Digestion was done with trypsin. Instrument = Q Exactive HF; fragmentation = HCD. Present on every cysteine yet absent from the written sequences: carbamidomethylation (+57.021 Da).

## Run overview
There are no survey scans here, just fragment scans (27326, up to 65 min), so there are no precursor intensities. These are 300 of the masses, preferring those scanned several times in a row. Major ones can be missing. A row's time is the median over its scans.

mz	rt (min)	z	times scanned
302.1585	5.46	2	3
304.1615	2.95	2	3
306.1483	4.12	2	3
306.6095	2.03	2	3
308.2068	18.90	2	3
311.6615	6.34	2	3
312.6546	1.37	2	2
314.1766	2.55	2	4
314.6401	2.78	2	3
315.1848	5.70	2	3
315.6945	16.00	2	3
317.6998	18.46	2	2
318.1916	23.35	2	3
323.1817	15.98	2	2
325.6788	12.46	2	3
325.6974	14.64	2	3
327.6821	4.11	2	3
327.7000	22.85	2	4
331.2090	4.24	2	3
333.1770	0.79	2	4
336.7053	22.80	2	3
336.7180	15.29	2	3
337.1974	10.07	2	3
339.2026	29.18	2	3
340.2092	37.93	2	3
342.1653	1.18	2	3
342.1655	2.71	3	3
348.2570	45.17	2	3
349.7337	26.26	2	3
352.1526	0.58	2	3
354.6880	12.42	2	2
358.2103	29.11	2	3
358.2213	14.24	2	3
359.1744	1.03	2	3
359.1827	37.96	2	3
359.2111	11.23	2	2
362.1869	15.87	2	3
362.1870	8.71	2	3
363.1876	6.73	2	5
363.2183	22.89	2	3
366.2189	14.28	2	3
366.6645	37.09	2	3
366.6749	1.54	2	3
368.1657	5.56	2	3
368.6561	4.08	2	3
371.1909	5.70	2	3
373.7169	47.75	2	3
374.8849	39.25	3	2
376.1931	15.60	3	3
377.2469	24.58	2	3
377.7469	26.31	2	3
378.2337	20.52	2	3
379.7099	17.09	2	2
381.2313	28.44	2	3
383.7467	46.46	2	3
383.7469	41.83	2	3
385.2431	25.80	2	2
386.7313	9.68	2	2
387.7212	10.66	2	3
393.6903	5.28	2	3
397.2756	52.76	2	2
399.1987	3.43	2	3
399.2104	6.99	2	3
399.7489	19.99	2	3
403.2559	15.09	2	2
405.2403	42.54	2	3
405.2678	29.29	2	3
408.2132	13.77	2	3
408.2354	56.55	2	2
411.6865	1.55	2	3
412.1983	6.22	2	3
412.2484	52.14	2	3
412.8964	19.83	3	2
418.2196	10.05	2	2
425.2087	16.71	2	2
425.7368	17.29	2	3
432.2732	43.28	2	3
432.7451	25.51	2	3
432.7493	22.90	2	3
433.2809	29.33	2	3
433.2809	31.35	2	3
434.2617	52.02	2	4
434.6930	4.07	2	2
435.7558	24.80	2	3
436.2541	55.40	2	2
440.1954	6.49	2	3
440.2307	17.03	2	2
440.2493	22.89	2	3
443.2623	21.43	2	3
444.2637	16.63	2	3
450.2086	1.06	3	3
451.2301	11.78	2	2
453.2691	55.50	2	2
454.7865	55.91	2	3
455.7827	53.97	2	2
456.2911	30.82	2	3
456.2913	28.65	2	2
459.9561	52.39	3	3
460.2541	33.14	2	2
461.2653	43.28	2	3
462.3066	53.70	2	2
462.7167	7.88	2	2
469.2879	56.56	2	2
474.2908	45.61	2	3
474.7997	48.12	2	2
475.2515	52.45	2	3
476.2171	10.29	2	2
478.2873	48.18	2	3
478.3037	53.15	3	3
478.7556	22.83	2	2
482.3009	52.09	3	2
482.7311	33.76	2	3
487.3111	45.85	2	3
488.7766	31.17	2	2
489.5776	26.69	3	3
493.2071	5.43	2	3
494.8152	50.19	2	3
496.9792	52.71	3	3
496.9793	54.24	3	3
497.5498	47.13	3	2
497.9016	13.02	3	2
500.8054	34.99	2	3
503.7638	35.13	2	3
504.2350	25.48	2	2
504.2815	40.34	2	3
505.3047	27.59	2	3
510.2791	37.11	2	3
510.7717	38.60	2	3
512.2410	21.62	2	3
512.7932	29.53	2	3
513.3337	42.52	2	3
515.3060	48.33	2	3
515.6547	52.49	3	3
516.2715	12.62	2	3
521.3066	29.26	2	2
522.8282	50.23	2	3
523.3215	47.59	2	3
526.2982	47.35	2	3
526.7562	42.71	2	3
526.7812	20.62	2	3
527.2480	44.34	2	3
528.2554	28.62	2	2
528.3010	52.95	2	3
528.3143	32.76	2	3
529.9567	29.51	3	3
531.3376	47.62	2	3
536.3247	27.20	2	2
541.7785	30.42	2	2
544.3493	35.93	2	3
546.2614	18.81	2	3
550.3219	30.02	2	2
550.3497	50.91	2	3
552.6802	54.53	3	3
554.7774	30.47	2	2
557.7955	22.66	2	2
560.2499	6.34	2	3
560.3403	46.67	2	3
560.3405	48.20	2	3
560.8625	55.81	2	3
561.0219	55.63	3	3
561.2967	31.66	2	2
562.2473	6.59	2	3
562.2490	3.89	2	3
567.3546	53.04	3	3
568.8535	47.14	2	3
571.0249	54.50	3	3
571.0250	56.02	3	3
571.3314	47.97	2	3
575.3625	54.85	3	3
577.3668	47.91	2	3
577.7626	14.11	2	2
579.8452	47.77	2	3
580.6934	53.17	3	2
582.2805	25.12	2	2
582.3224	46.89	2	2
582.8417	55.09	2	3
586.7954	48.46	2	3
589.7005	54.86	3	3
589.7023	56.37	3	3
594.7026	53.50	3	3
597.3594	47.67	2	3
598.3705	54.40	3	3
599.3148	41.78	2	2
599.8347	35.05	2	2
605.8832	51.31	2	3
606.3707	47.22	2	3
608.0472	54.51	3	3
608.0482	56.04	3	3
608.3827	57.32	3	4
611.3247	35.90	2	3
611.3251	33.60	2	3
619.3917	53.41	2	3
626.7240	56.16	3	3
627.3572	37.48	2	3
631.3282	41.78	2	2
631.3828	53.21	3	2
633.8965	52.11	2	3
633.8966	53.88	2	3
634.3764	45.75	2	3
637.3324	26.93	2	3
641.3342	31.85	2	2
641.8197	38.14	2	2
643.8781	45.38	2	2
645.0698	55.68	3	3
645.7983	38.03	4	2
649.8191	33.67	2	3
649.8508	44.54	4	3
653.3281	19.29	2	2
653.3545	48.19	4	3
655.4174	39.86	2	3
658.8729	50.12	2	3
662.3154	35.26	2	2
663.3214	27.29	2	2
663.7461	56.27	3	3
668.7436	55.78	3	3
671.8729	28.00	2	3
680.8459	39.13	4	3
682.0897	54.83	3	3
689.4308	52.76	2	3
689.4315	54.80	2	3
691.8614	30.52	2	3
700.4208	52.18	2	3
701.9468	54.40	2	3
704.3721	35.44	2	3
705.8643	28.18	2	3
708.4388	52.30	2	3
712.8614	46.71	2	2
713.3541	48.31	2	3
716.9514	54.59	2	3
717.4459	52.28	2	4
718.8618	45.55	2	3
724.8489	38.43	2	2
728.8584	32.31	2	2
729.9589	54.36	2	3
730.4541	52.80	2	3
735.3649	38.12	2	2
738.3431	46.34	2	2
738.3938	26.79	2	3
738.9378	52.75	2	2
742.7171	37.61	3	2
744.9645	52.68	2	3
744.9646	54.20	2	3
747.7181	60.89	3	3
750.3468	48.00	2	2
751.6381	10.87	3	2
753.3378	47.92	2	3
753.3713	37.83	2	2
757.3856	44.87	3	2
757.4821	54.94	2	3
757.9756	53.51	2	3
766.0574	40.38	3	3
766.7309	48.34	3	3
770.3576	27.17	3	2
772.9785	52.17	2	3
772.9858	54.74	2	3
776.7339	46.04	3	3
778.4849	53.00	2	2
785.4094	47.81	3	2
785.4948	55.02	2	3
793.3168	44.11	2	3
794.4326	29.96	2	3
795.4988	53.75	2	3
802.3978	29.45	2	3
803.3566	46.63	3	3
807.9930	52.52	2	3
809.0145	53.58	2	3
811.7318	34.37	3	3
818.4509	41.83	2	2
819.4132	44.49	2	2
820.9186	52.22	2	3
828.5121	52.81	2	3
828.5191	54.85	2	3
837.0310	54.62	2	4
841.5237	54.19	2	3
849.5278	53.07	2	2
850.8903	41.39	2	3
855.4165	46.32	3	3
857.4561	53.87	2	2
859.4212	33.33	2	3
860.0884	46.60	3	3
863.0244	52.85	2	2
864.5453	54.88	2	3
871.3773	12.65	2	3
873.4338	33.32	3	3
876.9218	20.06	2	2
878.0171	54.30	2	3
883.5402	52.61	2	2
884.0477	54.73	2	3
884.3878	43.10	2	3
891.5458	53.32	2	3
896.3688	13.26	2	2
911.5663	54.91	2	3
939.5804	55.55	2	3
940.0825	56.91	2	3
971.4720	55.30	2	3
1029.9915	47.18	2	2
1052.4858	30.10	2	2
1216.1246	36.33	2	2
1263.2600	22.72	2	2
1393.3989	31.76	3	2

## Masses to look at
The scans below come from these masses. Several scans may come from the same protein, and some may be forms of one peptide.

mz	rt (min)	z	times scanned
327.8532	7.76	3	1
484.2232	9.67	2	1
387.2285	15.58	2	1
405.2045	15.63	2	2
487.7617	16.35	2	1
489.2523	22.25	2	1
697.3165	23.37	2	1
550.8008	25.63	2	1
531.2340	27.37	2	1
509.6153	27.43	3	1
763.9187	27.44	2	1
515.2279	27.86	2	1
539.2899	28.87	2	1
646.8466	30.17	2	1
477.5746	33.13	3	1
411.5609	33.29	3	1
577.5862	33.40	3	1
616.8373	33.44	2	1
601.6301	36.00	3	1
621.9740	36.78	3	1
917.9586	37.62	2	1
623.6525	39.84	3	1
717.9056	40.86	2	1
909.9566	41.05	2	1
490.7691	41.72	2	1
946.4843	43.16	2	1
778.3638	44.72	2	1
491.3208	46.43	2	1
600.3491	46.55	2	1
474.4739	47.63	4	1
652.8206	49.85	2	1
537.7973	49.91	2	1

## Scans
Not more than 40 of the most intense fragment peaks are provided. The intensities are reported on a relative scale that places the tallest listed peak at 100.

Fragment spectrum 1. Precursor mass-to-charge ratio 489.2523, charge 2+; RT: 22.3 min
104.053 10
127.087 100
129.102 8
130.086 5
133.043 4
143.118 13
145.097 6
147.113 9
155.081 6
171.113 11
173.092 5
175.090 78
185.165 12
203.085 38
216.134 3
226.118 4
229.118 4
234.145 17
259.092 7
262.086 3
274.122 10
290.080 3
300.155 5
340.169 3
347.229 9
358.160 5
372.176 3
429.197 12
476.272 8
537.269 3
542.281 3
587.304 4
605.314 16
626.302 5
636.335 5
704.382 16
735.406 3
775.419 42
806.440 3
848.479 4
Assignments: 147.113 (y1 +K), 234.145 (y2 +S), 347.229 (y3 +L), 476.272 (y4 +E), 605.314 (y5 +E), 704.382 (y6 +V), 775.419 (y7 +A), 203.085 (b2 +AM), 274.122 (b3 +A), 129.102 (y1-H2O), 130.086 (y1-NH3), 216.134 (y2-H2O), 587.304 (y5-H2O), 175.090 (a2), 143.118 (internal AV-CO), 171.113 (internal AV), 229.118 (internal VE), 259.092 (internal EE), 300.155 (internal AVE), 358.160 (internal VEE), 372.176 (internal EEL), 429.197 (internal AVEE), 104.053 (M immonium)
Possible peptides:
- AMAVEELSK	near certain

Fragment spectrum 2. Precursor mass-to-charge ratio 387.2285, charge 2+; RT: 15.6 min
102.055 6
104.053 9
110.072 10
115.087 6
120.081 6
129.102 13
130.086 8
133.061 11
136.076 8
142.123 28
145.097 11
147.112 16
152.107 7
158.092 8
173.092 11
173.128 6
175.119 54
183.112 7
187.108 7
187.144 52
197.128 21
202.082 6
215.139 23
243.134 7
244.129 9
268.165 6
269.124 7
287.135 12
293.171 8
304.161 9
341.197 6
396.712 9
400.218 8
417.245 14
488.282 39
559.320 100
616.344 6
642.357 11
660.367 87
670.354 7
Assignments: 175.119 (y1 +R), 304.161 (y2 +E), 417.245 (y3 +L), 488.282 (y4 +A), 559.320 (y5 +A), 660.367 (y6 +T), 215.139 (b2 +IT), 158.092 (y1-NH3), 287.135 (y2-NH3), 400.218 (y3-NH3), 642.357 (y6-H2O), 197.128 (b2-H2O), 268.165 (b3-H2O), 187.144 (a2), 145.097 (internal TA-CO), 173.092 (internal TA), 243.134 (internal LE), 244.129 (internal TAA), 102.055 (E immonium)
Possible peptides:
- ITAALER	near certain

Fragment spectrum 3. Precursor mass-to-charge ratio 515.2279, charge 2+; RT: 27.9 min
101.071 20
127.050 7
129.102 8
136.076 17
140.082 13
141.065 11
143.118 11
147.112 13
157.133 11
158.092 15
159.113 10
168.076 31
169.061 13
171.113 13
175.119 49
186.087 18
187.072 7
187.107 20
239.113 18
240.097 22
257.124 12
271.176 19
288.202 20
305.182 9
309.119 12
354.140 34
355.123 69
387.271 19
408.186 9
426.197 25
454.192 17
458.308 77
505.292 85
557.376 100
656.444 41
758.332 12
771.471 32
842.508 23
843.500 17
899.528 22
Assignments: 147.112 (y1 +K), 758.332 (y6), 129.102 (y1-H2O), 136.076 (Y immonium)
Possible peptides:
- GDVYDDAFK	toss-up

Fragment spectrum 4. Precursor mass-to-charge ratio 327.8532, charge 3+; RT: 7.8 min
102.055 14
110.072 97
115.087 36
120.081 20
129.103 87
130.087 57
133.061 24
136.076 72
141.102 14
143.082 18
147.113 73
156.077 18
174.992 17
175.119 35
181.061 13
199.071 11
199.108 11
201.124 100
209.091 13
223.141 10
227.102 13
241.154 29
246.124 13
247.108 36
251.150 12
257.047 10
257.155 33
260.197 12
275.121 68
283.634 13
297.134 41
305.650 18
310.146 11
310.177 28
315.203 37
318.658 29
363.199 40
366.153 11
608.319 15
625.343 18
Assignments: 147.113 (y1 +K), 260.197 (y2 +L), 625.343 (y5 +NNH), 129.103 (y1-H2O), 130.087 (y1-NH3), 608.319 (y5-NH3), 227.102 (b2-NH3), 366.153 (internal NNH), 110.072 (H immonium)
Possible peptides:
- KDINNHLK	very likely

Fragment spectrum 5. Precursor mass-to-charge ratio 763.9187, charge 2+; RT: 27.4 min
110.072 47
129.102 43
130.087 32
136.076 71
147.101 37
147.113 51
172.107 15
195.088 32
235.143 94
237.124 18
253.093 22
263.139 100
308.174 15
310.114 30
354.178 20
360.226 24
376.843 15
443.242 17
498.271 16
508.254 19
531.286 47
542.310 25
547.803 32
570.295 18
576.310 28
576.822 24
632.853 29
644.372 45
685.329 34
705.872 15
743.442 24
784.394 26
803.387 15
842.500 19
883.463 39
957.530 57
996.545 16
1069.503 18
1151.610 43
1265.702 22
Assignments: 147.113 (y1 +K), 360.226 (y3 +NV), 531.286 (y5 +GN), 644.372 (y6 +I), 743.442 (y7 +V), 842.500 (y8 +V), 957.530 (y9 +D), 547.803 (y10++ +H), 1151.610 (y11 +G), 576.310 (y11++), 632.853 (y12++ +I), 263.139 (b2 +VY), 570.295 (b5 +IGH), 685.329 (b6 +D), 784.394 (b7 +V), 883.463 (b8 +V), 996.545 (b9 +I), 129.102 (y1-H2O), 130.087 (y1-NH3), 705.872 (y13-NH3++), 235.143 (a2), 542.310 (a5), 195.088 (internal GH), 253.093 (internal HD), 310.114 (internal GHD), 110.072 (H immonium), 136.076 (Y immonium)
Possible peptides:
- VYIGHDVVIGNNVK	near certain

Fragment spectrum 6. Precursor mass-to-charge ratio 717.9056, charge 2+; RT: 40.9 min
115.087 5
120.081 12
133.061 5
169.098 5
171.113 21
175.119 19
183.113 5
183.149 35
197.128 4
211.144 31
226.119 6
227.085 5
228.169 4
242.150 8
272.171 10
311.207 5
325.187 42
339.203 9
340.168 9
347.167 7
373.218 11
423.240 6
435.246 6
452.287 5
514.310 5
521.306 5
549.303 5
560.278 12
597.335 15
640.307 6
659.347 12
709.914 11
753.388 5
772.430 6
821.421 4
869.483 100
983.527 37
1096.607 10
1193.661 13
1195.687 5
Assignments: 175.119 (y1 +R), 347.167 (y3 +GD), 560.278 (y5 +NV), 659.347 (y6 +V), 772.430 (y7 +I), 869.483 (y8 +P), 435.246 (y8++), 983.527 (y9 +N), 1096.607 (y10 +L), 1193.661 (y11 +P), 597.335 (y11++), 171.113 (b2 +IG), 242.150 (b3 +A), 339.203 (b4 +P), 452.287 (b5 +L), 549.303 (b6-NH3), 311.207 (a4), 169.098 (internal AP), 183.149 (internal PL-CO), 211.144 (internal PL), 226.119 (internal GAP), 325.187 (internal PLN)
Possible peptides:
- IGAPLNPIVNVGDR	near certain

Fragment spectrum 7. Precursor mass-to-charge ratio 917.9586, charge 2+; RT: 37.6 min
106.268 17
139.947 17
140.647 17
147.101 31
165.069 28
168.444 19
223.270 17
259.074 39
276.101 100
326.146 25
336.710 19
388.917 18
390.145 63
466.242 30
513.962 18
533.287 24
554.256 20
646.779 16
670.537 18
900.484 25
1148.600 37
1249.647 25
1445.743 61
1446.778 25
Assignments: 533.287 (y5), 1148.600 (y12), 1249.647 (y13 +T), 1445.743 (y15 +PV), 276.101 (b2 +M[Oxidation]Q), 390.145 (b3 +N), 259.074 (b2-NH3), 326.146 (b3-CH4SO)
Possible peptides:
- M[Oxidation]QNPVTGSGGMLIGTVEK	very likely

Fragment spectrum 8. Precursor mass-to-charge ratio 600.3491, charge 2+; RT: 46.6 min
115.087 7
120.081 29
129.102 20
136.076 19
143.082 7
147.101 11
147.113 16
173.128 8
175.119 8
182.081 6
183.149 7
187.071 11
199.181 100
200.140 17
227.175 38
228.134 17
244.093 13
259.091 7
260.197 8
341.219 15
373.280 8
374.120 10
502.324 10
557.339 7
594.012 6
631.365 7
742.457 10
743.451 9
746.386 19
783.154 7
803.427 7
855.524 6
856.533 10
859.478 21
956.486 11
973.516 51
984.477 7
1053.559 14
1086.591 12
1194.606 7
Assignments: 147.113 (y1 +K), 260.197 (y2 +L), 373.280 (y3 +L), 502.324 (y4 +E), 631.365 (y5 +E), 746.386 (y6 +D), 859.478 (y7 +L), 973.516 (y8 +N), 1086.591 (y9 +L), 227.175 (b2 +LL), 341.219 (b3 +N), 129.102 (y1-H2O), 956.486 (y8-NH3), 199.181 (a2), 200.140 (internal LN-CO), 228.134 (internal LN), 259.091 (internal EE), 374.120 (internal DEE)
Possible peptides:
- LLNLDEELLK	near certain

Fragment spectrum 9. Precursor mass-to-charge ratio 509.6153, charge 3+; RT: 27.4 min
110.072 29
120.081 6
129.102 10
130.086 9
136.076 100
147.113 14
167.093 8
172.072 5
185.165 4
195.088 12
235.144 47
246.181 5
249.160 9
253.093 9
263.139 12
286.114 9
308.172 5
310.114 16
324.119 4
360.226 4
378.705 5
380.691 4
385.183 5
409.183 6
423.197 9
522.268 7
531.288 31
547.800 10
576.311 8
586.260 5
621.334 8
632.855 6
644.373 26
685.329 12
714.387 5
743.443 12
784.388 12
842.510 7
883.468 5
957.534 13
The same neutral mass as scan 5, at another charge and at about the same time. Shared peaks include that scan's y5, y6, y7, y8, y9, y10++, y11++ and y12++.
Assignments: 147.113 (y1 +K), 246.181 (y2 +V), 360.226 (y3 +N), 531.288 (y5 +GN), 644.373 (y6 +I), 743.443 (y7 +V), 842.510 (y8 +V), 957.534 (y9 +D), 547.800 (y10++ +H), 576.311 (y11++ +G), 632.855 (y12++ +I), 714.387 (y13++ +Y), 263.139 (b2 +VY), 685.329 (b6), 883.468 (b8 +VV), 129.102 (y1-H2O), 130.086 (y1-NH3), 235.144 (a2), 167.093 (internal GH-CO), 172.072 (internal GN), 195.088 (internal GH), 253.093 (internal HD), 286.114 (internal GNN), 308.172 (internal IGH), 310.114 (internal GHD), 385.183 (internal GNNV), 409.183 (internal GHDV), 423.197 (internal IGHD), 110.072 (H immonium), 136.076 (Y immonium)
Possible peptides:
- VYIGHDVVIGNNVK	near certain

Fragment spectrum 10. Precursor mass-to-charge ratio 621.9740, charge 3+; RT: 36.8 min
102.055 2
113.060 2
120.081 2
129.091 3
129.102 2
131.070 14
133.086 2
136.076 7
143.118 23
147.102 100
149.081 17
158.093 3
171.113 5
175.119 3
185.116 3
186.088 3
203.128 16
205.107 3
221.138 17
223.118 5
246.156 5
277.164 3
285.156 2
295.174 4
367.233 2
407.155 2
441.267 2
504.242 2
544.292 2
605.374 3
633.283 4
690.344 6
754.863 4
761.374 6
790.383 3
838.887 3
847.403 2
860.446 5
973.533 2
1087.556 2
Assignments: 175.119 (y1 +R), 246.156 (y2 +A), 504.242 (y4 +EE), 633.283 (y5 +E), 761.374 (y6 +K), 860.446 (y7 +V), 973.533 (y8 +L), 544.292 (y9++ +N), 690.344 (y11++ +YE), 754.863 (y12++ +E), 790.383 (y13++ +A), 847.403 (y14++ +N), 171.113 (b2 +GL), 285.156 (b3 +N), 158.093 (y1-NH3), 838.887 (y14-NH3++), 143.118 (a2), 407.155 (internal YEN), 102.055 (E immonium), 136.076 (Y immonium)
Possible peptides:
- GLNAEYENLVKEEEAR	near certain

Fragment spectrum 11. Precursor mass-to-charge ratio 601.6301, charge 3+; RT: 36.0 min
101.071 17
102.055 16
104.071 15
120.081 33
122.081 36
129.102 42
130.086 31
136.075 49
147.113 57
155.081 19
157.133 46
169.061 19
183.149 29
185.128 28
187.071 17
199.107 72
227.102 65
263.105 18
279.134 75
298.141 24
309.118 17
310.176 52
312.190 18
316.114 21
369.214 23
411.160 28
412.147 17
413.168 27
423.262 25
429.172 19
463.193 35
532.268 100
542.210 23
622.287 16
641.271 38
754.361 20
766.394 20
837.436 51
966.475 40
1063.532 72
Assignments: 147.113 (y1 +K), 310.176 (y2 +Y), 423.262 (y3 +L), 766.394 (y6 +DEV), 837.436 (y7 +A), 966.475 (y8 +E), 1063.532 (y9 +P), 532.268 (y9++), 187.071 (b2 +EG), 429.172 (b5 +ANG), 129.102 (y1-H2O), 130.086 (y1-NH3), 169.061 (b2-H2O), 411.160 (b5-H2O), 412.147 (b5-NH3), 622.287 (b7-NH3), 102.055 (a1), 155.081 (internal GP), 199.107 (internal TP), 227.102 (internal PE), 298.141 (internal PEA), 312.190 (internal PIT), 316.114 (internal EAD), 369.214 (internal GPIT), 413.168 (internal PEAD), 542.210 (internal PEADE), 136.075 (Y immonium)
Possible peptides:
- EGANGPITPEADEVLYK	near certain

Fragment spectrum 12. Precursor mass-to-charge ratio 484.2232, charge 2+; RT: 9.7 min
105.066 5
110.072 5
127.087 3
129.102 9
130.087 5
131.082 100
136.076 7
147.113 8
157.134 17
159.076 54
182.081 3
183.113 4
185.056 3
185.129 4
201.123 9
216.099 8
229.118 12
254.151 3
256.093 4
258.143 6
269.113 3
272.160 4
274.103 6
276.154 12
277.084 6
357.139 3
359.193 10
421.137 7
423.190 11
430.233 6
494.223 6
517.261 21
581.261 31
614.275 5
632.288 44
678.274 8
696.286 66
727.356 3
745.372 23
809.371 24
Assignments: 147.113 (y1 +K), 276.154 (y2 +E), 423.190 (y3 +M[Oxidation]), 494.223 (y4 +A), 581.261 (y5 +S), 696.286 (y6 +D), 809.371 (y7 +I), 159.076 (b2 +SA), 272.160 (b3 +I), 129.102 (y1-H2O), 130.087 (y1-NH3), 258.143 (y2-H2O), 359.193 (y3-CH4SO), 517.261 (y5-CH4SO), 632.288 (y6-CH4SO), 678.274 (y6-H2O), 745.372 (y7-CH4SO), 254.151 (b3-H2O), 131.082 (a2), 157.134 (internal AI-CO), 185.129 (internal AI), 201.123 (internal ID-CO), 229.118 (internal ID), 256.093 (internal DSA-H2O), 274.103 (internal DSA), 277.084 (internal M[Oxidation]E), 421.137 (internal DSAM[Oxidation])
Possible peptides:
- SAIDSAM[Oxidation]EK	near certain

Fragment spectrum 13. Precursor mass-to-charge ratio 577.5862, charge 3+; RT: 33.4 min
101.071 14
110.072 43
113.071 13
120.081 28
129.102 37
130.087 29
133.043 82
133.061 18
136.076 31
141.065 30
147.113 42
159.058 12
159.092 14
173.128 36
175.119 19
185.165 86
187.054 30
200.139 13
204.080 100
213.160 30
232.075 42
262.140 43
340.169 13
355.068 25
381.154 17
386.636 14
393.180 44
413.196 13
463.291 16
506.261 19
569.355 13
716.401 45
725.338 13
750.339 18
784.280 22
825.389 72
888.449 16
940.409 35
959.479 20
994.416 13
Assignments: 147.113 (y1 +K), 262.140 (y2 +D), 393.180 (y3 +M), 506.261 (y4 +I), 716.401 (y6 +PL), 888.449 (y8 +GD), 959.479 (y9 +A), 750.339 (y13++), 232.075 (b2 +CA), 386.636 (b6++), 129.102 (y1-H2O), 130.087 (y1-NH3), 133.043 (a1), 204.080 (a2), 381.154 (internal HAGD), 110.072 (H immonium), 159.092 (W immonium)
Possible peptides:
- CACGWHAGDPLIMDK	near certain

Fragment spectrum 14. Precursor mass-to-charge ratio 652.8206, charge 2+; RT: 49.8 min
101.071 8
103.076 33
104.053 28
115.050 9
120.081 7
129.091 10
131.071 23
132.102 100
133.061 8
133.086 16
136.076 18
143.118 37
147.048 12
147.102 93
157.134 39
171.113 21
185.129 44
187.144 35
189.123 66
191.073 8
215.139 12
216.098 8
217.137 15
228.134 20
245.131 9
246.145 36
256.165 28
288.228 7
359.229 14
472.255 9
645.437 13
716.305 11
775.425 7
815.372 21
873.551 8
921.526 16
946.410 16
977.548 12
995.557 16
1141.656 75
Assignments: 132.102 (y1 +L), 189.123 (y2 +G), 246.145 (y3 +G), 359.229 (y4 +L), 185.129 (b2 +AL), 256.165 (b3 +A), 716.305 (b8), 815.372 (b9 +V), 946.410 (b10 +M), 171.113 (y2-H2O), 228.134 (y3-H2O), 157.134 (a2), 115.050 (internal GG), 217.137 (internal ML-CO), 245.131 (internal ML), 104.053 (M immonium)
Possible peptides:
- ALAAGGDCVMLGGL	near certain

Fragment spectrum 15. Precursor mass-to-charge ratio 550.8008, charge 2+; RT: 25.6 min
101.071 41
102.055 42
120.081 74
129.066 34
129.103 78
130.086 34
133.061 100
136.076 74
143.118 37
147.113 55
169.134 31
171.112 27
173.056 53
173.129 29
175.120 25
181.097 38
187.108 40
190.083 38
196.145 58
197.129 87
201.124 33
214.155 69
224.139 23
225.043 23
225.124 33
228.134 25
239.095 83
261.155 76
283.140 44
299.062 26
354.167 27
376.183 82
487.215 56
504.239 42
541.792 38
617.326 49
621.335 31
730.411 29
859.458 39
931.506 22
Assignments: 147.113 (y1 +K), 261.155 (y3 +GG), 376.183 (y4 +N[Deamidated]), 504.239 (y5 +Q), 617.326 (y6 +I), 730.411 (y7 +L), 859.458 (y8 +E), 129.103 (y1-H2O), 130.086 (y1-NH3), 187.108 (y2-NH3), 487.215 (y5-NH3), 224.139 (b2-H2O), 225.124 (b2-NH3), 354.167 (b3-NH3), 101.071 (a1), 214.155 (a2), 541.792 (p-H2O++), 102.055 (E immonium)
Possible peptides:
- QIELIQN[Deamidated]GGK	near certain

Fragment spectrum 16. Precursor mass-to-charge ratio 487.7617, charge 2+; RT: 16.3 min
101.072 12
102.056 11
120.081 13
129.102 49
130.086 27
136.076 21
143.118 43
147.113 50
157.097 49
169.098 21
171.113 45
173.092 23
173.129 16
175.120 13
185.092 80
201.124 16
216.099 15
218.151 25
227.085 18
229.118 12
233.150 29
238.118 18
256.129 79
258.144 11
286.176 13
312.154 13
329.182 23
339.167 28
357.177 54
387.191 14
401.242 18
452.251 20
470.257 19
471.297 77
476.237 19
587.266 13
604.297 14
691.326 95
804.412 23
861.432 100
Assignments: 147.113 (y1 +K), 218.151 (y2 +A), 476.237 (y4 +EE), 604.297 (y5 +Q), 691.326 (y6 +S), 804.412 (y7 +L), 861.432 (y8 +G), 171.113 (b2 +LG), 129.102 (y1-H2O), 130.086 (y1-NH3), 201.124 (y2-NH3), 329.182 (y3-H2O), 587.266 (y5-NH3), 143.118 (a2), 258.144 (internal GLS), 101.072 (Q immonium), 102.056 (E immonium)
Possible peptides:
- LGLSQEEAK	near certain

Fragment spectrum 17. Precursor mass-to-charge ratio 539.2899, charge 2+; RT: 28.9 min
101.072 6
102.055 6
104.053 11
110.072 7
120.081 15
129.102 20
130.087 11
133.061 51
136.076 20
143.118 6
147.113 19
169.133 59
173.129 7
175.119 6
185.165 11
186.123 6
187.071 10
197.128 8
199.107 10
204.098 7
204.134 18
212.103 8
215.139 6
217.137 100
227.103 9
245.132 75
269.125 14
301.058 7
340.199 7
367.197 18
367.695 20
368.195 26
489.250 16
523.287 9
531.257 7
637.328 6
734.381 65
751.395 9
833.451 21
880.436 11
Assignments: 147.113 (y1 +K), 204.134 (y2 +G), 367.197 (y3 +Y), 523.287 (y5 +GV), 637.328 (y6 +N), 734.381 (y7 +P), 367.695 (y7++), 833.451 (y8 +V), 245.132 (b2 +IM), 129.102 (y1-H2O), 130.087 (y1-NH3), 186.123 (y2-H2O), 217.137 (a2), 169.133 (internal VP-CO), 197.128 (internal VP), 212.103 (internal PN), 269.125 (internal PNG), 368.195 (internal VPNG), 531.257 (internal PNGVY), 104.053 (M immonium), 136.076 (Y immonium)
Possible peptides:
- IMVPNGVYGK	near certain

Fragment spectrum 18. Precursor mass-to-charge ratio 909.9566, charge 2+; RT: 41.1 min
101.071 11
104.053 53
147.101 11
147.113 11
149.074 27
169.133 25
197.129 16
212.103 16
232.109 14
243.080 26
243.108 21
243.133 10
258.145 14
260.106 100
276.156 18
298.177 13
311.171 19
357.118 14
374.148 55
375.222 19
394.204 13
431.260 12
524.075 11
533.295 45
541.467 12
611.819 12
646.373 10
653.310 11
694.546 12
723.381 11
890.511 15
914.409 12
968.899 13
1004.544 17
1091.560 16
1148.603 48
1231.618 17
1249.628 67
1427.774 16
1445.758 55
Against scan 7, the neutral mass is about 16.00 Da lighter. The peaks in common include scan 7's y5, y12, y13 and y15. Shifted by that mass: that scan's b3 to 374.148.
Assignments: 147.113 (y1 +K), 276.156 (y2 +E), 375.222 (y3 +V), 533.295 (y5 +GT), 646.373 (y6 +I), 890.511 (y8 +ML), 1004.544 (y10 +GG), 1091.560 (y11 +S), 1148.603 (y12 +G), 1249.628 (y13 +T), 1445.758 (y15 +PV), 723.381 (y15++), 260.106 (b2 +MQ), 374.148 (b3 +N), 258.145 (y2-H2O), 1231.618 (y13-H2O), 1427.774 (y15-H2O), 243.080 (b2-NH3), 357.118 (b3-NH3), 653.310 (b6-H2O), 232.109 (a2), 169.133 (internal PV-CO), 197.129 (internal PV), 212.103 (internal NP), 243.108 (internal QN), 298.177 (internal PVT), 311.171 (internal NPV), 101.071 (Q immonium), 104.053 (M immonium)
Possible peptides:
- MQNPVTGSGGMLIGTVEK	near certain

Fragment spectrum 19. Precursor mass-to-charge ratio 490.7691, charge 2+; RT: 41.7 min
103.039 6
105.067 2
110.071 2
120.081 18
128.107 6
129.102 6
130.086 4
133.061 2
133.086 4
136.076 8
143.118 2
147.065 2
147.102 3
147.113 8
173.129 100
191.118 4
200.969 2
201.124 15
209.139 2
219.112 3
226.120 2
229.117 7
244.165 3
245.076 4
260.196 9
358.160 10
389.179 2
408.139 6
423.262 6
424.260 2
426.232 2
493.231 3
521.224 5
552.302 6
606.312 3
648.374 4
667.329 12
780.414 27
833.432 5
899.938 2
Assignments: 147.113 (y1 +K), 260.196 (y2 +L), 423.262 (y3 +Y), 552.302 (y4 +E), 667.329 (y5 +D), 780.414 (y6 +I), 201.124 (b2 +SI), 129.102 (y1-H2O), 130.086 (y1-NH3), 173.129 (a2), 229.117 (internal ID), 245.076 (internal DE), 358.160 (internal IDE), 408.139 (internal DEY), 521.224 (internal IDEY), 136.076 (Y immonium)
Possible peptides:
- SIIDEYLK	near certain

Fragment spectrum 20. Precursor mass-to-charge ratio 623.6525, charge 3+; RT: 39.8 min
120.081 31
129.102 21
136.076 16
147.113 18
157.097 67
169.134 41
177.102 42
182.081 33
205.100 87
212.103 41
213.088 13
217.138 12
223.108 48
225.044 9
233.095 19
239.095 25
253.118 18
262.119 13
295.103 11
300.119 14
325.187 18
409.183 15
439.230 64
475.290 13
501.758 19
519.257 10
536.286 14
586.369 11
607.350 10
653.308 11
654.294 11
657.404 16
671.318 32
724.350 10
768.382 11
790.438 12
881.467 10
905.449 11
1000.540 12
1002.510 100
Assignments: 147.113 (y1 +K), 475.290 (y4 +TLN), 790.438 (y7 +SVE), 905.449 (y8 +D), 1002.510 (y9 +P), 501.758 (y9++), 233.095 (b2 +TM), 671.318 (b6), 768.382 (b7 +P), 129.102 (y1-H2O), 653.308 (b6-H2O), 654.294 (b6-NH3), 205.100 (a2), 300.119 (internal PDS), 325.187 (internal PNL), 439.230 (internal PNLN), 536.286 (internal PNLNP)
Possible peptides:
- TMPNLNPVPDSVETLNK	near certain

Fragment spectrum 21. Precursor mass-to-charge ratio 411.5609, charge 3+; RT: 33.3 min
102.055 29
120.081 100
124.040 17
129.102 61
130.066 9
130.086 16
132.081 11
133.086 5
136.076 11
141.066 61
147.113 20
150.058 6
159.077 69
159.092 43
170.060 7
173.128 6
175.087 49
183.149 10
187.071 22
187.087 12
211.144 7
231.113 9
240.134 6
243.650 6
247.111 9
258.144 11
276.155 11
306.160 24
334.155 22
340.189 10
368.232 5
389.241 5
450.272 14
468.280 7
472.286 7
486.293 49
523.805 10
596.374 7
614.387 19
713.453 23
Assignments: 147.113 (y1 +K), 276.155 (y2 +E), 389.241 (y3 +L), 486.293 (y4 +P), 243.650 (y4++), 614.387 (y5 +K), 713.453 (y6 +V), 450.272 (y7++ +W), 523.805 (y8++ +F), 187.071 (b2 +GE), 129.102 (y1-H2O), 130.086 (y1-NH3), 258.144 (y2-H2O), 130.066 (y2-NH3++), 468.280 (y4-H2O), 596.374 (y5-H2O), 159.077 (a2), 183.149 (internal PL-CO), 211.144 (internal PL), 306.160 (internal FW-CO), 334.155 (internal FW), 340.189 (internal PLE), 102.055 (E immonium), 120.081 (F immonium), 159.092 (W immonium)
Possible peptides:
- GEFWVKPLEK	near certain

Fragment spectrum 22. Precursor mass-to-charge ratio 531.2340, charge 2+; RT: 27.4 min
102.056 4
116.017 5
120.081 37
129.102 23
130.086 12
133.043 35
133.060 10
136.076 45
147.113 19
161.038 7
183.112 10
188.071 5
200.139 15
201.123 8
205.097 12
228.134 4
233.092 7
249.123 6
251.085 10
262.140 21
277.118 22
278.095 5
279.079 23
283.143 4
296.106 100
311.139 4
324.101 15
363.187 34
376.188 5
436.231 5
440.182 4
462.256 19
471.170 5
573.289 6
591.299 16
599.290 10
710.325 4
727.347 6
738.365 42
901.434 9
Assignments: 147.113 (y1 +K), 262.140 (y2 +D), 363.187 (y3 +T), 462.256 (y4 +V), 591.299 (y5 +E), 738.365 (y6 +F), 901.434 (y7 +Y), 324.101 (b2 +CY), 471.170 (b3 +F), 129.102 (y1-H2O), 130.086 (y1-NH3), 573.289 (y5-H2O), 133.043 (a1), 296.106 (a2), 183.112 (internal VT-H2O), 201.123 (internal VT), 249.123 (internal FE-CO), 277.118 (internal FE), 283.143 (internal YF-CO), 311.139 (internal YF), 376.188 (internal FEV), 440.182 (internal YFE), 102.056 (E immonium), 120.081 (F immonium), 136.076 (Y immonium)
Possible peptides:
- CYFEVTDK	near certain

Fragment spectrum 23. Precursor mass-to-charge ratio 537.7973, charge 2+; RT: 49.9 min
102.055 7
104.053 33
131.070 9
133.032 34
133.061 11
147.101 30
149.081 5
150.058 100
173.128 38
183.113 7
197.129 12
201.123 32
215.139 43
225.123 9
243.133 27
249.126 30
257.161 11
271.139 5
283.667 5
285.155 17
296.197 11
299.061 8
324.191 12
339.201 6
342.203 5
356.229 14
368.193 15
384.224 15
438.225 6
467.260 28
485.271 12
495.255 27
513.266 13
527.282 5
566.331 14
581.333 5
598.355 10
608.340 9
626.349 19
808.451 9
Assignments: 150.058 (y1 +M), 249.126 (y2 +V), 243.133 (b2 +EL), 342.203 (b3 +V), 513.266 (b6 +GGG), 626.349 (b7 +L), 225.123 (b2-H2O), 324.191 (b3-H2O), 495.255 (b6-H2O), 608.340 (b7-H2O), 808.451 (b9-H2O), 102.055 (a1), 215.139 (a2), 485.271 (a6), 598.355 (a7), 173.128 (internal VT-CO), 183.113 (internal VT-H2O), 201.123 (internal VT), 271.139 (internal VGGG), 285.155 (internal GGGL), 104.053 (M immonium)
Possible peptides:
- ELVGGGLVTVM	near certain

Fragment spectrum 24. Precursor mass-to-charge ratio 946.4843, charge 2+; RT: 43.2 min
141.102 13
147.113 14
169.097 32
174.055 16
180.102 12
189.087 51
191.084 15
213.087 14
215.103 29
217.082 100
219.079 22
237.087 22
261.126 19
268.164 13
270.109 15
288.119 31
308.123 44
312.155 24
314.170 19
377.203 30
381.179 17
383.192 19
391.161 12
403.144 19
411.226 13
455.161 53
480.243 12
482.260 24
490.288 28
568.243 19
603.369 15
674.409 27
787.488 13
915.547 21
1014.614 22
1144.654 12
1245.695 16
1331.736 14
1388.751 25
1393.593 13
Assignments: 147.113 (y1 +K), 377.203 (y3 +TE), 490.288 (y4 +L), 603.369 (y5 +L), 674.409 (y6 +A), 787.488 (y7 +I), 915.547 (y8 +Q), 1014.614 (y9 +V), 1331.736 (y12 +STE), 1388.751 (y13 +G), 217.082 (b2 +SE), 288.119 (b3 +A), 403.144 (b4 +D), 270.109 (b3-H2O), 189.087 (a2)
Possible peptides:
- SEADTGSTEVQIALLTEK	very likely

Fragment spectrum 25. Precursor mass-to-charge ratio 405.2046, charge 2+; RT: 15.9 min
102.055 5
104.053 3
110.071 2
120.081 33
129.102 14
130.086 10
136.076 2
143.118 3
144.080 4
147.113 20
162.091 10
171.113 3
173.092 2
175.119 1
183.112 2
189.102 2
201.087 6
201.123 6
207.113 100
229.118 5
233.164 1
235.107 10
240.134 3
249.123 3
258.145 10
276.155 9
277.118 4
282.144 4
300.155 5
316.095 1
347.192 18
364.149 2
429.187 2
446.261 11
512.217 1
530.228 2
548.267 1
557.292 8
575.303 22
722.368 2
Assignments: 147.113 (y1 +K), 276.155 (y2 +E), 347.192 (y3 +A), 446.261 (y4 +V), 575.303 (y5 +E), 722.368 (y6 +F), 235.107 (b2 +SF), 364.149 (b3 +E), 129.102 (y1-H2O), 130.086 (y1-NH3), 258.145 (y2-H2O), 557.292 (y5-H2O), 207.113 (a2), 143.118 (internal VA-CO), 171.113 (internal VA), 173.092 (internal AE-CO), 201.087 (internal AE), 201.123 (internal EV-CO), 229.118 (internal EV), 249.123 (internal FE-CO), 277.118 (internal FE), 282.144 (internal EVA-H2O), 300.155 (internal EVA), 102.055 (E immonium), 120.081 (F immonium)
Possible peptides:
- SFEVAEK	near certain

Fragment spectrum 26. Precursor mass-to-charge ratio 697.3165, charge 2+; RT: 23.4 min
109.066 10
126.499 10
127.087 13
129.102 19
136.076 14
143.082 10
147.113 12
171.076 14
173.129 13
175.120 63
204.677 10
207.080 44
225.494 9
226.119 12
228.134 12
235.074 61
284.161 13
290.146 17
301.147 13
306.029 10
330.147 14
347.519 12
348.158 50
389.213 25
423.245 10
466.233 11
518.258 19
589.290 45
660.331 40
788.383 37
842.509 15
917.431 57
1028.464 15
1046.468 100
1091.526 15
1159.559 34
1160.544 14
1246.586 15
Assignments: 175.120 (y1 +R), 290.146 (y2 +D), 389.213 (y3 +V), 518.258 (y4 +E), 589.290 (y5 +A), 660.331 (y6 +A), 788.383 (y7 +Q), 917.431 (y8 +E), 1046.468 (y9 +E), 1159.559 (y10 +I), 1246.586 (y11 +S), 235.074 (b2 +M[Oxidation]S), 348.158 (b3 +I), 1028.464 (y9-H2O), 171.076 (b2-CH4SO), 284.161 (b3-CH4SO), 330.147 (b3-H2O), 207.080 (a2), 143.082 (internal AA)
Possible peptides:
- M[Oxidation]SIEEQAAEVDR	near certain

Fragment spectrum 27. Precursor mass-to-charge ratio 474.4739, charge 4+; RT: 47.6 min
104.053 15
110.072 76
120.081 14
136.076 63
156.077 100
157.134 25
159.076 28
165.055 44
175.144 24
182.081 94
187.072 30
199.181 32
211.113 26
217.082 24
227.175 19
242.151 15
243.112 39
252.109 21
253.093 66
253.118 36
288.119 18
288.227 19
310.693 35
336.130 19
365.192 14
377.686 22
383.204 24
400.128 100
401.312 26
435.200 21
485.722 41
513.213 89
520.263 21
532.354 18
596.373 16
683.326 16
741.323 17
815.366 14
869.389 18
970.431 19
Assignments: 156.077 (y1 +H), 383.204 (y3 +NI), 520.263 (y4 +H), 683.326 (y5 +Y), 377.686 (y6++ +A), 869.389 (y7 +D), 435.200 (y7++), 970.431 (y8 +T), 485.722 (y8++), 253.093 (b2 +DH), 400.128 (b3 +M[Oxidation]), 513.213 (b4 +I), 741.323 (b6 +LD), 365.192 (y3-H2O), 336.130 (b3-CH4SO), 159.076 (internal DA-CO), 187.072 (internal DA), 199.181 (internal IL-CO), 217.082 (internal TD), 227.175 (internal IL), 252.109 (internal HN), 288.119 (internal TDA), 104.053 (M immonium), 110.072 (H immonium), 136.076 (Y immonium)
Possible peptides:
- DHM[Oxidation]ILDALTDAYHNIH	near certain

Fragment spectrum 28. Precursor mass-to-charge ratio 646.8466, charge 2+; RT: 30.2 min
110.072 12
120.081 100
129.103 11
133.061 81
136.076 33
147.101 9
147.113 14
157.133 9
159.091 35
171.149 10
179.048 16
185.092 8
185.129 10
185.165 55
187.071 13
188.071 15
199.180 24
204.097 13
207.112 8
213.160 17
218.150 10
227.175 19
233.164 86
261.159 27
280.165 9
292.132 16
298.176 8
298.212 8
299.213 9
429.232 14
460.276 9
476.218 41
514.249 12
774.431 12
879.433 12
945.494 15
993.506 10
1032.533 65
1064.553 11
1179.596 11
Assignments: 147.113 (y1 +K), 218.150 (y2 +A), 460.276 (y4 +EL), 774.431 (y7 +SNL), 945.494 (y9 +GN), 1032.533 (y10 +S), 1179.596 (y11 +F), 261.159 (b2 +IF), 129.103 (y1-H2O), 233.164 (a2), 120.081 (F immonium)
Possible peptides:
- IFSGNSNLELAK	near certain

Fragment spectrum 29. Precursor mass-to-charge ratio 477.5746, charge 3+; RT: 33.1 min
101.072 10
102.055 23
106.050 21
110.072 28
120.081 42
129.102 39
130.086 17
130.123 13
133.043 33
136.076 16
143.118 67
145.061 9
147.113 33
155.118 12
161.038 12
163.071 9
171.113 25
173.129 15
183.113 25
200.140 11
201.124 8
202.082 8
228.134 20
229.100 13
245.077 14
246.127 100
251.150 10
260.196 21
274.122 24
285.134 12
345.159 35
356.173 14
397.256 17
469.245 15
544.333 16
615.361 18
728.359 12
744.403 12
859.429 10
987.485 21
Assignments: 147.113 (y1 +K), 260.196 (y2 +I), 397.256 (y3 +H), 615.361 (y5 +AF), 744.403 (y6 +E), 859.429 (y7 +D), 987.485 (y9 +GA), 274.122 (b2 +CL), 345.159 (b3 +A), 129.102 (y1-H2O), 130.086 (y1-NH3), 133.043 (a1), 246.127 (a2), 143.118 (internal AV-CO), 171.113 (internal AV), 228.134 (internal AVG), 245.077 (internal DE), 251.150 (internal HI), 285.134 (internal FH), 356.173 (internal AFH), 102.055 (E immonium), 110.072 (H immonium), 120.081 (F immonium)
Possible peptides:
- CLAVGADEAFHIK	near certain

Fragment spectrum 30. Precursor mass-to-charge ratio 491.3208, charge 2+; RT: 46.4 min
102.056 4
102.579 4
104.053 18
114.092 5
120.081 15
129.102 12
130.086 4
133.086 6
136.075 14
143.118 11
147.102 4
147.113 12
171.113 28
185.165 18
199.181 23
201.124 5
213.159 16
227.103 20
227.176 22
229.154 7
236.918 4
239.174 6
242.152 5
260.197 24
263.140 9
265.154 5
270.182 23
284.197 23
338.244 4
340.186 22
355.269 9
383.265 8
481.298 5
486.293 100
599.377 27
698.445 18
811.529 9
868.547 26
Assignments: 147.113 (y1 +K), 260.197 (y2 +L), 486.293 (y4 +PE), 599.377 (y5 +I), 698.445 (y6 +V), 811.529 (y7 +L), 868.547 (y8 +G), 171.113 (b2 +IG), 284.197 (b3 +L), 383.265 (b4 +V), 129.102 (y1-H2O), 130.086 (y1-NH3), 143.118 (a2), 355.269 (a4), 185.165 (internal LV-CO), 213.159 (internal LV), 227.103 (internal PE), 270.182 (internal GLV), 340.186 (internal IPE), 102.056 (E immonium)
Possible peptides:
- IGLVIPELK	near certain

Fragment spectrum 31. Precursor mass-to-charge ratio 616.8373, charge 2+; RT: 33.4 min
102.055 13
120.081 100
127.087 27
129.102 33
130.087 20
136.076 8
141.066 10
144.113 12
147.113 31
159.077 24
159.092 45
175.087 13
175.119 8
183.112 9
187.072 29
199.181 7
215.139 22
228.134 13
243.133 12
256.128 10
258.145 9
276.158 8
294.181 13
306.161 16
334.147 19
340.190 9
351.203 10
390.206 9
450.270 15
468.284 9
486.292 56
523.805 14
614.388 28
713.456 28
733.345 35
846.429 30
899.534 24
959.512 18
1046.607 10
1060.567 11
Same neutral mass as scan 21, at another charge and at about the same time. Shared peaks include that scan's b2, y1, y2, y4, y5, y6, y7++ and y8++.
Assignments: 147.113 (y1 +K), 276.158 (y2 +E), 486.292 (y4 +PL), 614.388 (y5 +K), 713.456 (y6 +V), 899.534 (y7 +W), 450.270 (y7++), 1046.607 (y8 +F), 523.805 (y8++), 187.072 (b2 +GE), 129.102 (y1-H2O), 130.087 (y1-NH3), 258.145 (y2-H2O), 468.284 (y4-H2O), 159.077 (a2), 215.139 (internal LE-CO), 243.133 (internal LE), 102.055 (E immonium), 120.081 (F immonium), 159.092 (W immonium)
Possible peptides:
- GEFWVKPLEK	near certain

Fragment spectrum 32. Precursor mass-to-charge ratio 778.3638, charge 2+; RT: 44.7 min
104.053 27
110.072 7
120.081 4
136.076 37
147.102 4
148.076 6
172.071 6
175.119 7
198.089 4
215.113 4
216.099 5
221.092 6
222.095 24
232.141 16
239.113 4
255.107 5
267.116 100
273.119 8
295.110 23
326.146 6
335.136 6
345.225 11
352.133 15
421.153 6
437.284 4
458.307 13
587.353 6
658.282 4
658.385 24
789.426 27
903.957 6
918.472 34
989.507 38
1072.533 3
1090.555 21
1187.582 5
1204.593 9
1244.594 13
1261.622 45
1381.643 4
Assignments: 175.119 (y1 +R), 232.141 (y2 +G), 345.225 (y3 +L), 458.307 (y4 +I), 587.353 (y5 +E), 658.385 (y6 +A), 789.426 (y7 +M), 918.472 (y8 +E), 989.507 (y9 +A), 1090.555 (y10 +T), 1204.593 (y11 +N), 1261.622 (y12 +G), 295.110 (b2 +MY), 352.133 (b3 +G), 215.113 (y2-NH3), 1072.533 (y10-H2O), 1187.582 (y11-NH3), 1244.594 (y12-NH3), 267.116 (a2), 172.071 (internal GN), 198.089 (internal NT-H2O), 216.099 (internal NT), 221.092 (internal YG), 255.107 (internal GNT-H2O), 273.119 (internal GNT), 335.136 (internal YGN), 104.053 (M immonium), 136.076 (Y immonium)
Possible peptides:
- MYGNTAEMAEILGR	near certain

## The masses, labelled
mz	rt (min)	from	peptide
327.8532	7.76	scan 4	KDINNHLK
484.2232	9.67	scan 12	SAIDSAM[Oxidation]EK
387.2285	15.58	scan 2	ITAALER
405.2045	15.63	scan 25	SFEVAEK
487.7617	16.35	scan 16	LGLSQEEAK
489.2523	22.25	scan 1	AMAVEELSK
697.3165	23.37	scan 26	M[Oxidation]SIEEQAAEVDR
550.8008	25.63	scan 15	QIELIQN[Deamidated]GGK
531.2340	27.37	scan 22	CYFEVTDK
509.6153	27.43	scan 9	VYIGHDVVIGNNVK
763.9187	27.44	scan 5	VYIGHDVVIGNNVK
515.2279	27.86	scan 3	GDVYDDAFK (only a guess)
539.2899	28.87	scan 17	IMVPNGVYGK
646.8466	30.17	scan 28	IFSGNSNLELAK
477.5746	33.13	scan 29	CLAVGADEAFHIK
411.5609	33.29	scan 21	GEFWVKPLEK
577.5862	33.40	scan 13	CACGWHAGDPLIMDK
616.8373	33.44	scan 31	GEFWVKPLEK
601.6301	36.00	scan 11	EGANGPITPEADEVLYK
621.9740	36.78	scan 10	GLNAEYENLVKEEEAR
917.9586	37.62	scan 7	M[Oxidation]QNPVTGSGGMLIGTVEK
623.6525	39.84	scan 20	TMPNLNPVPDSVETLNK
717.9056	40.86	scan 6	IGAPLNPIVNVGDR
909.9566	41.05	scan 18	MQNPVTGSGGMLIGTVEK
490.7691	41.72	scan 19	SIIDEYLK
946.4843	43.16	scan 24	SEADTGSTEVQIALLTEK
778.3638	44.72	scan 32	MYGNTAEMAEILGR
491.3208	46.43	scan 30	IGLVIPELK
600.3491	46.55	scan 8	LLNLDEELLK
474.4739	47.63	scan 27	DHM[Oxidation]ILDALTDAYHNIH
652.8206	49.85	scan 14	ALAAGGDCVMLGGL
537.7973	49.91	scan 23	ELVGGGLVTVM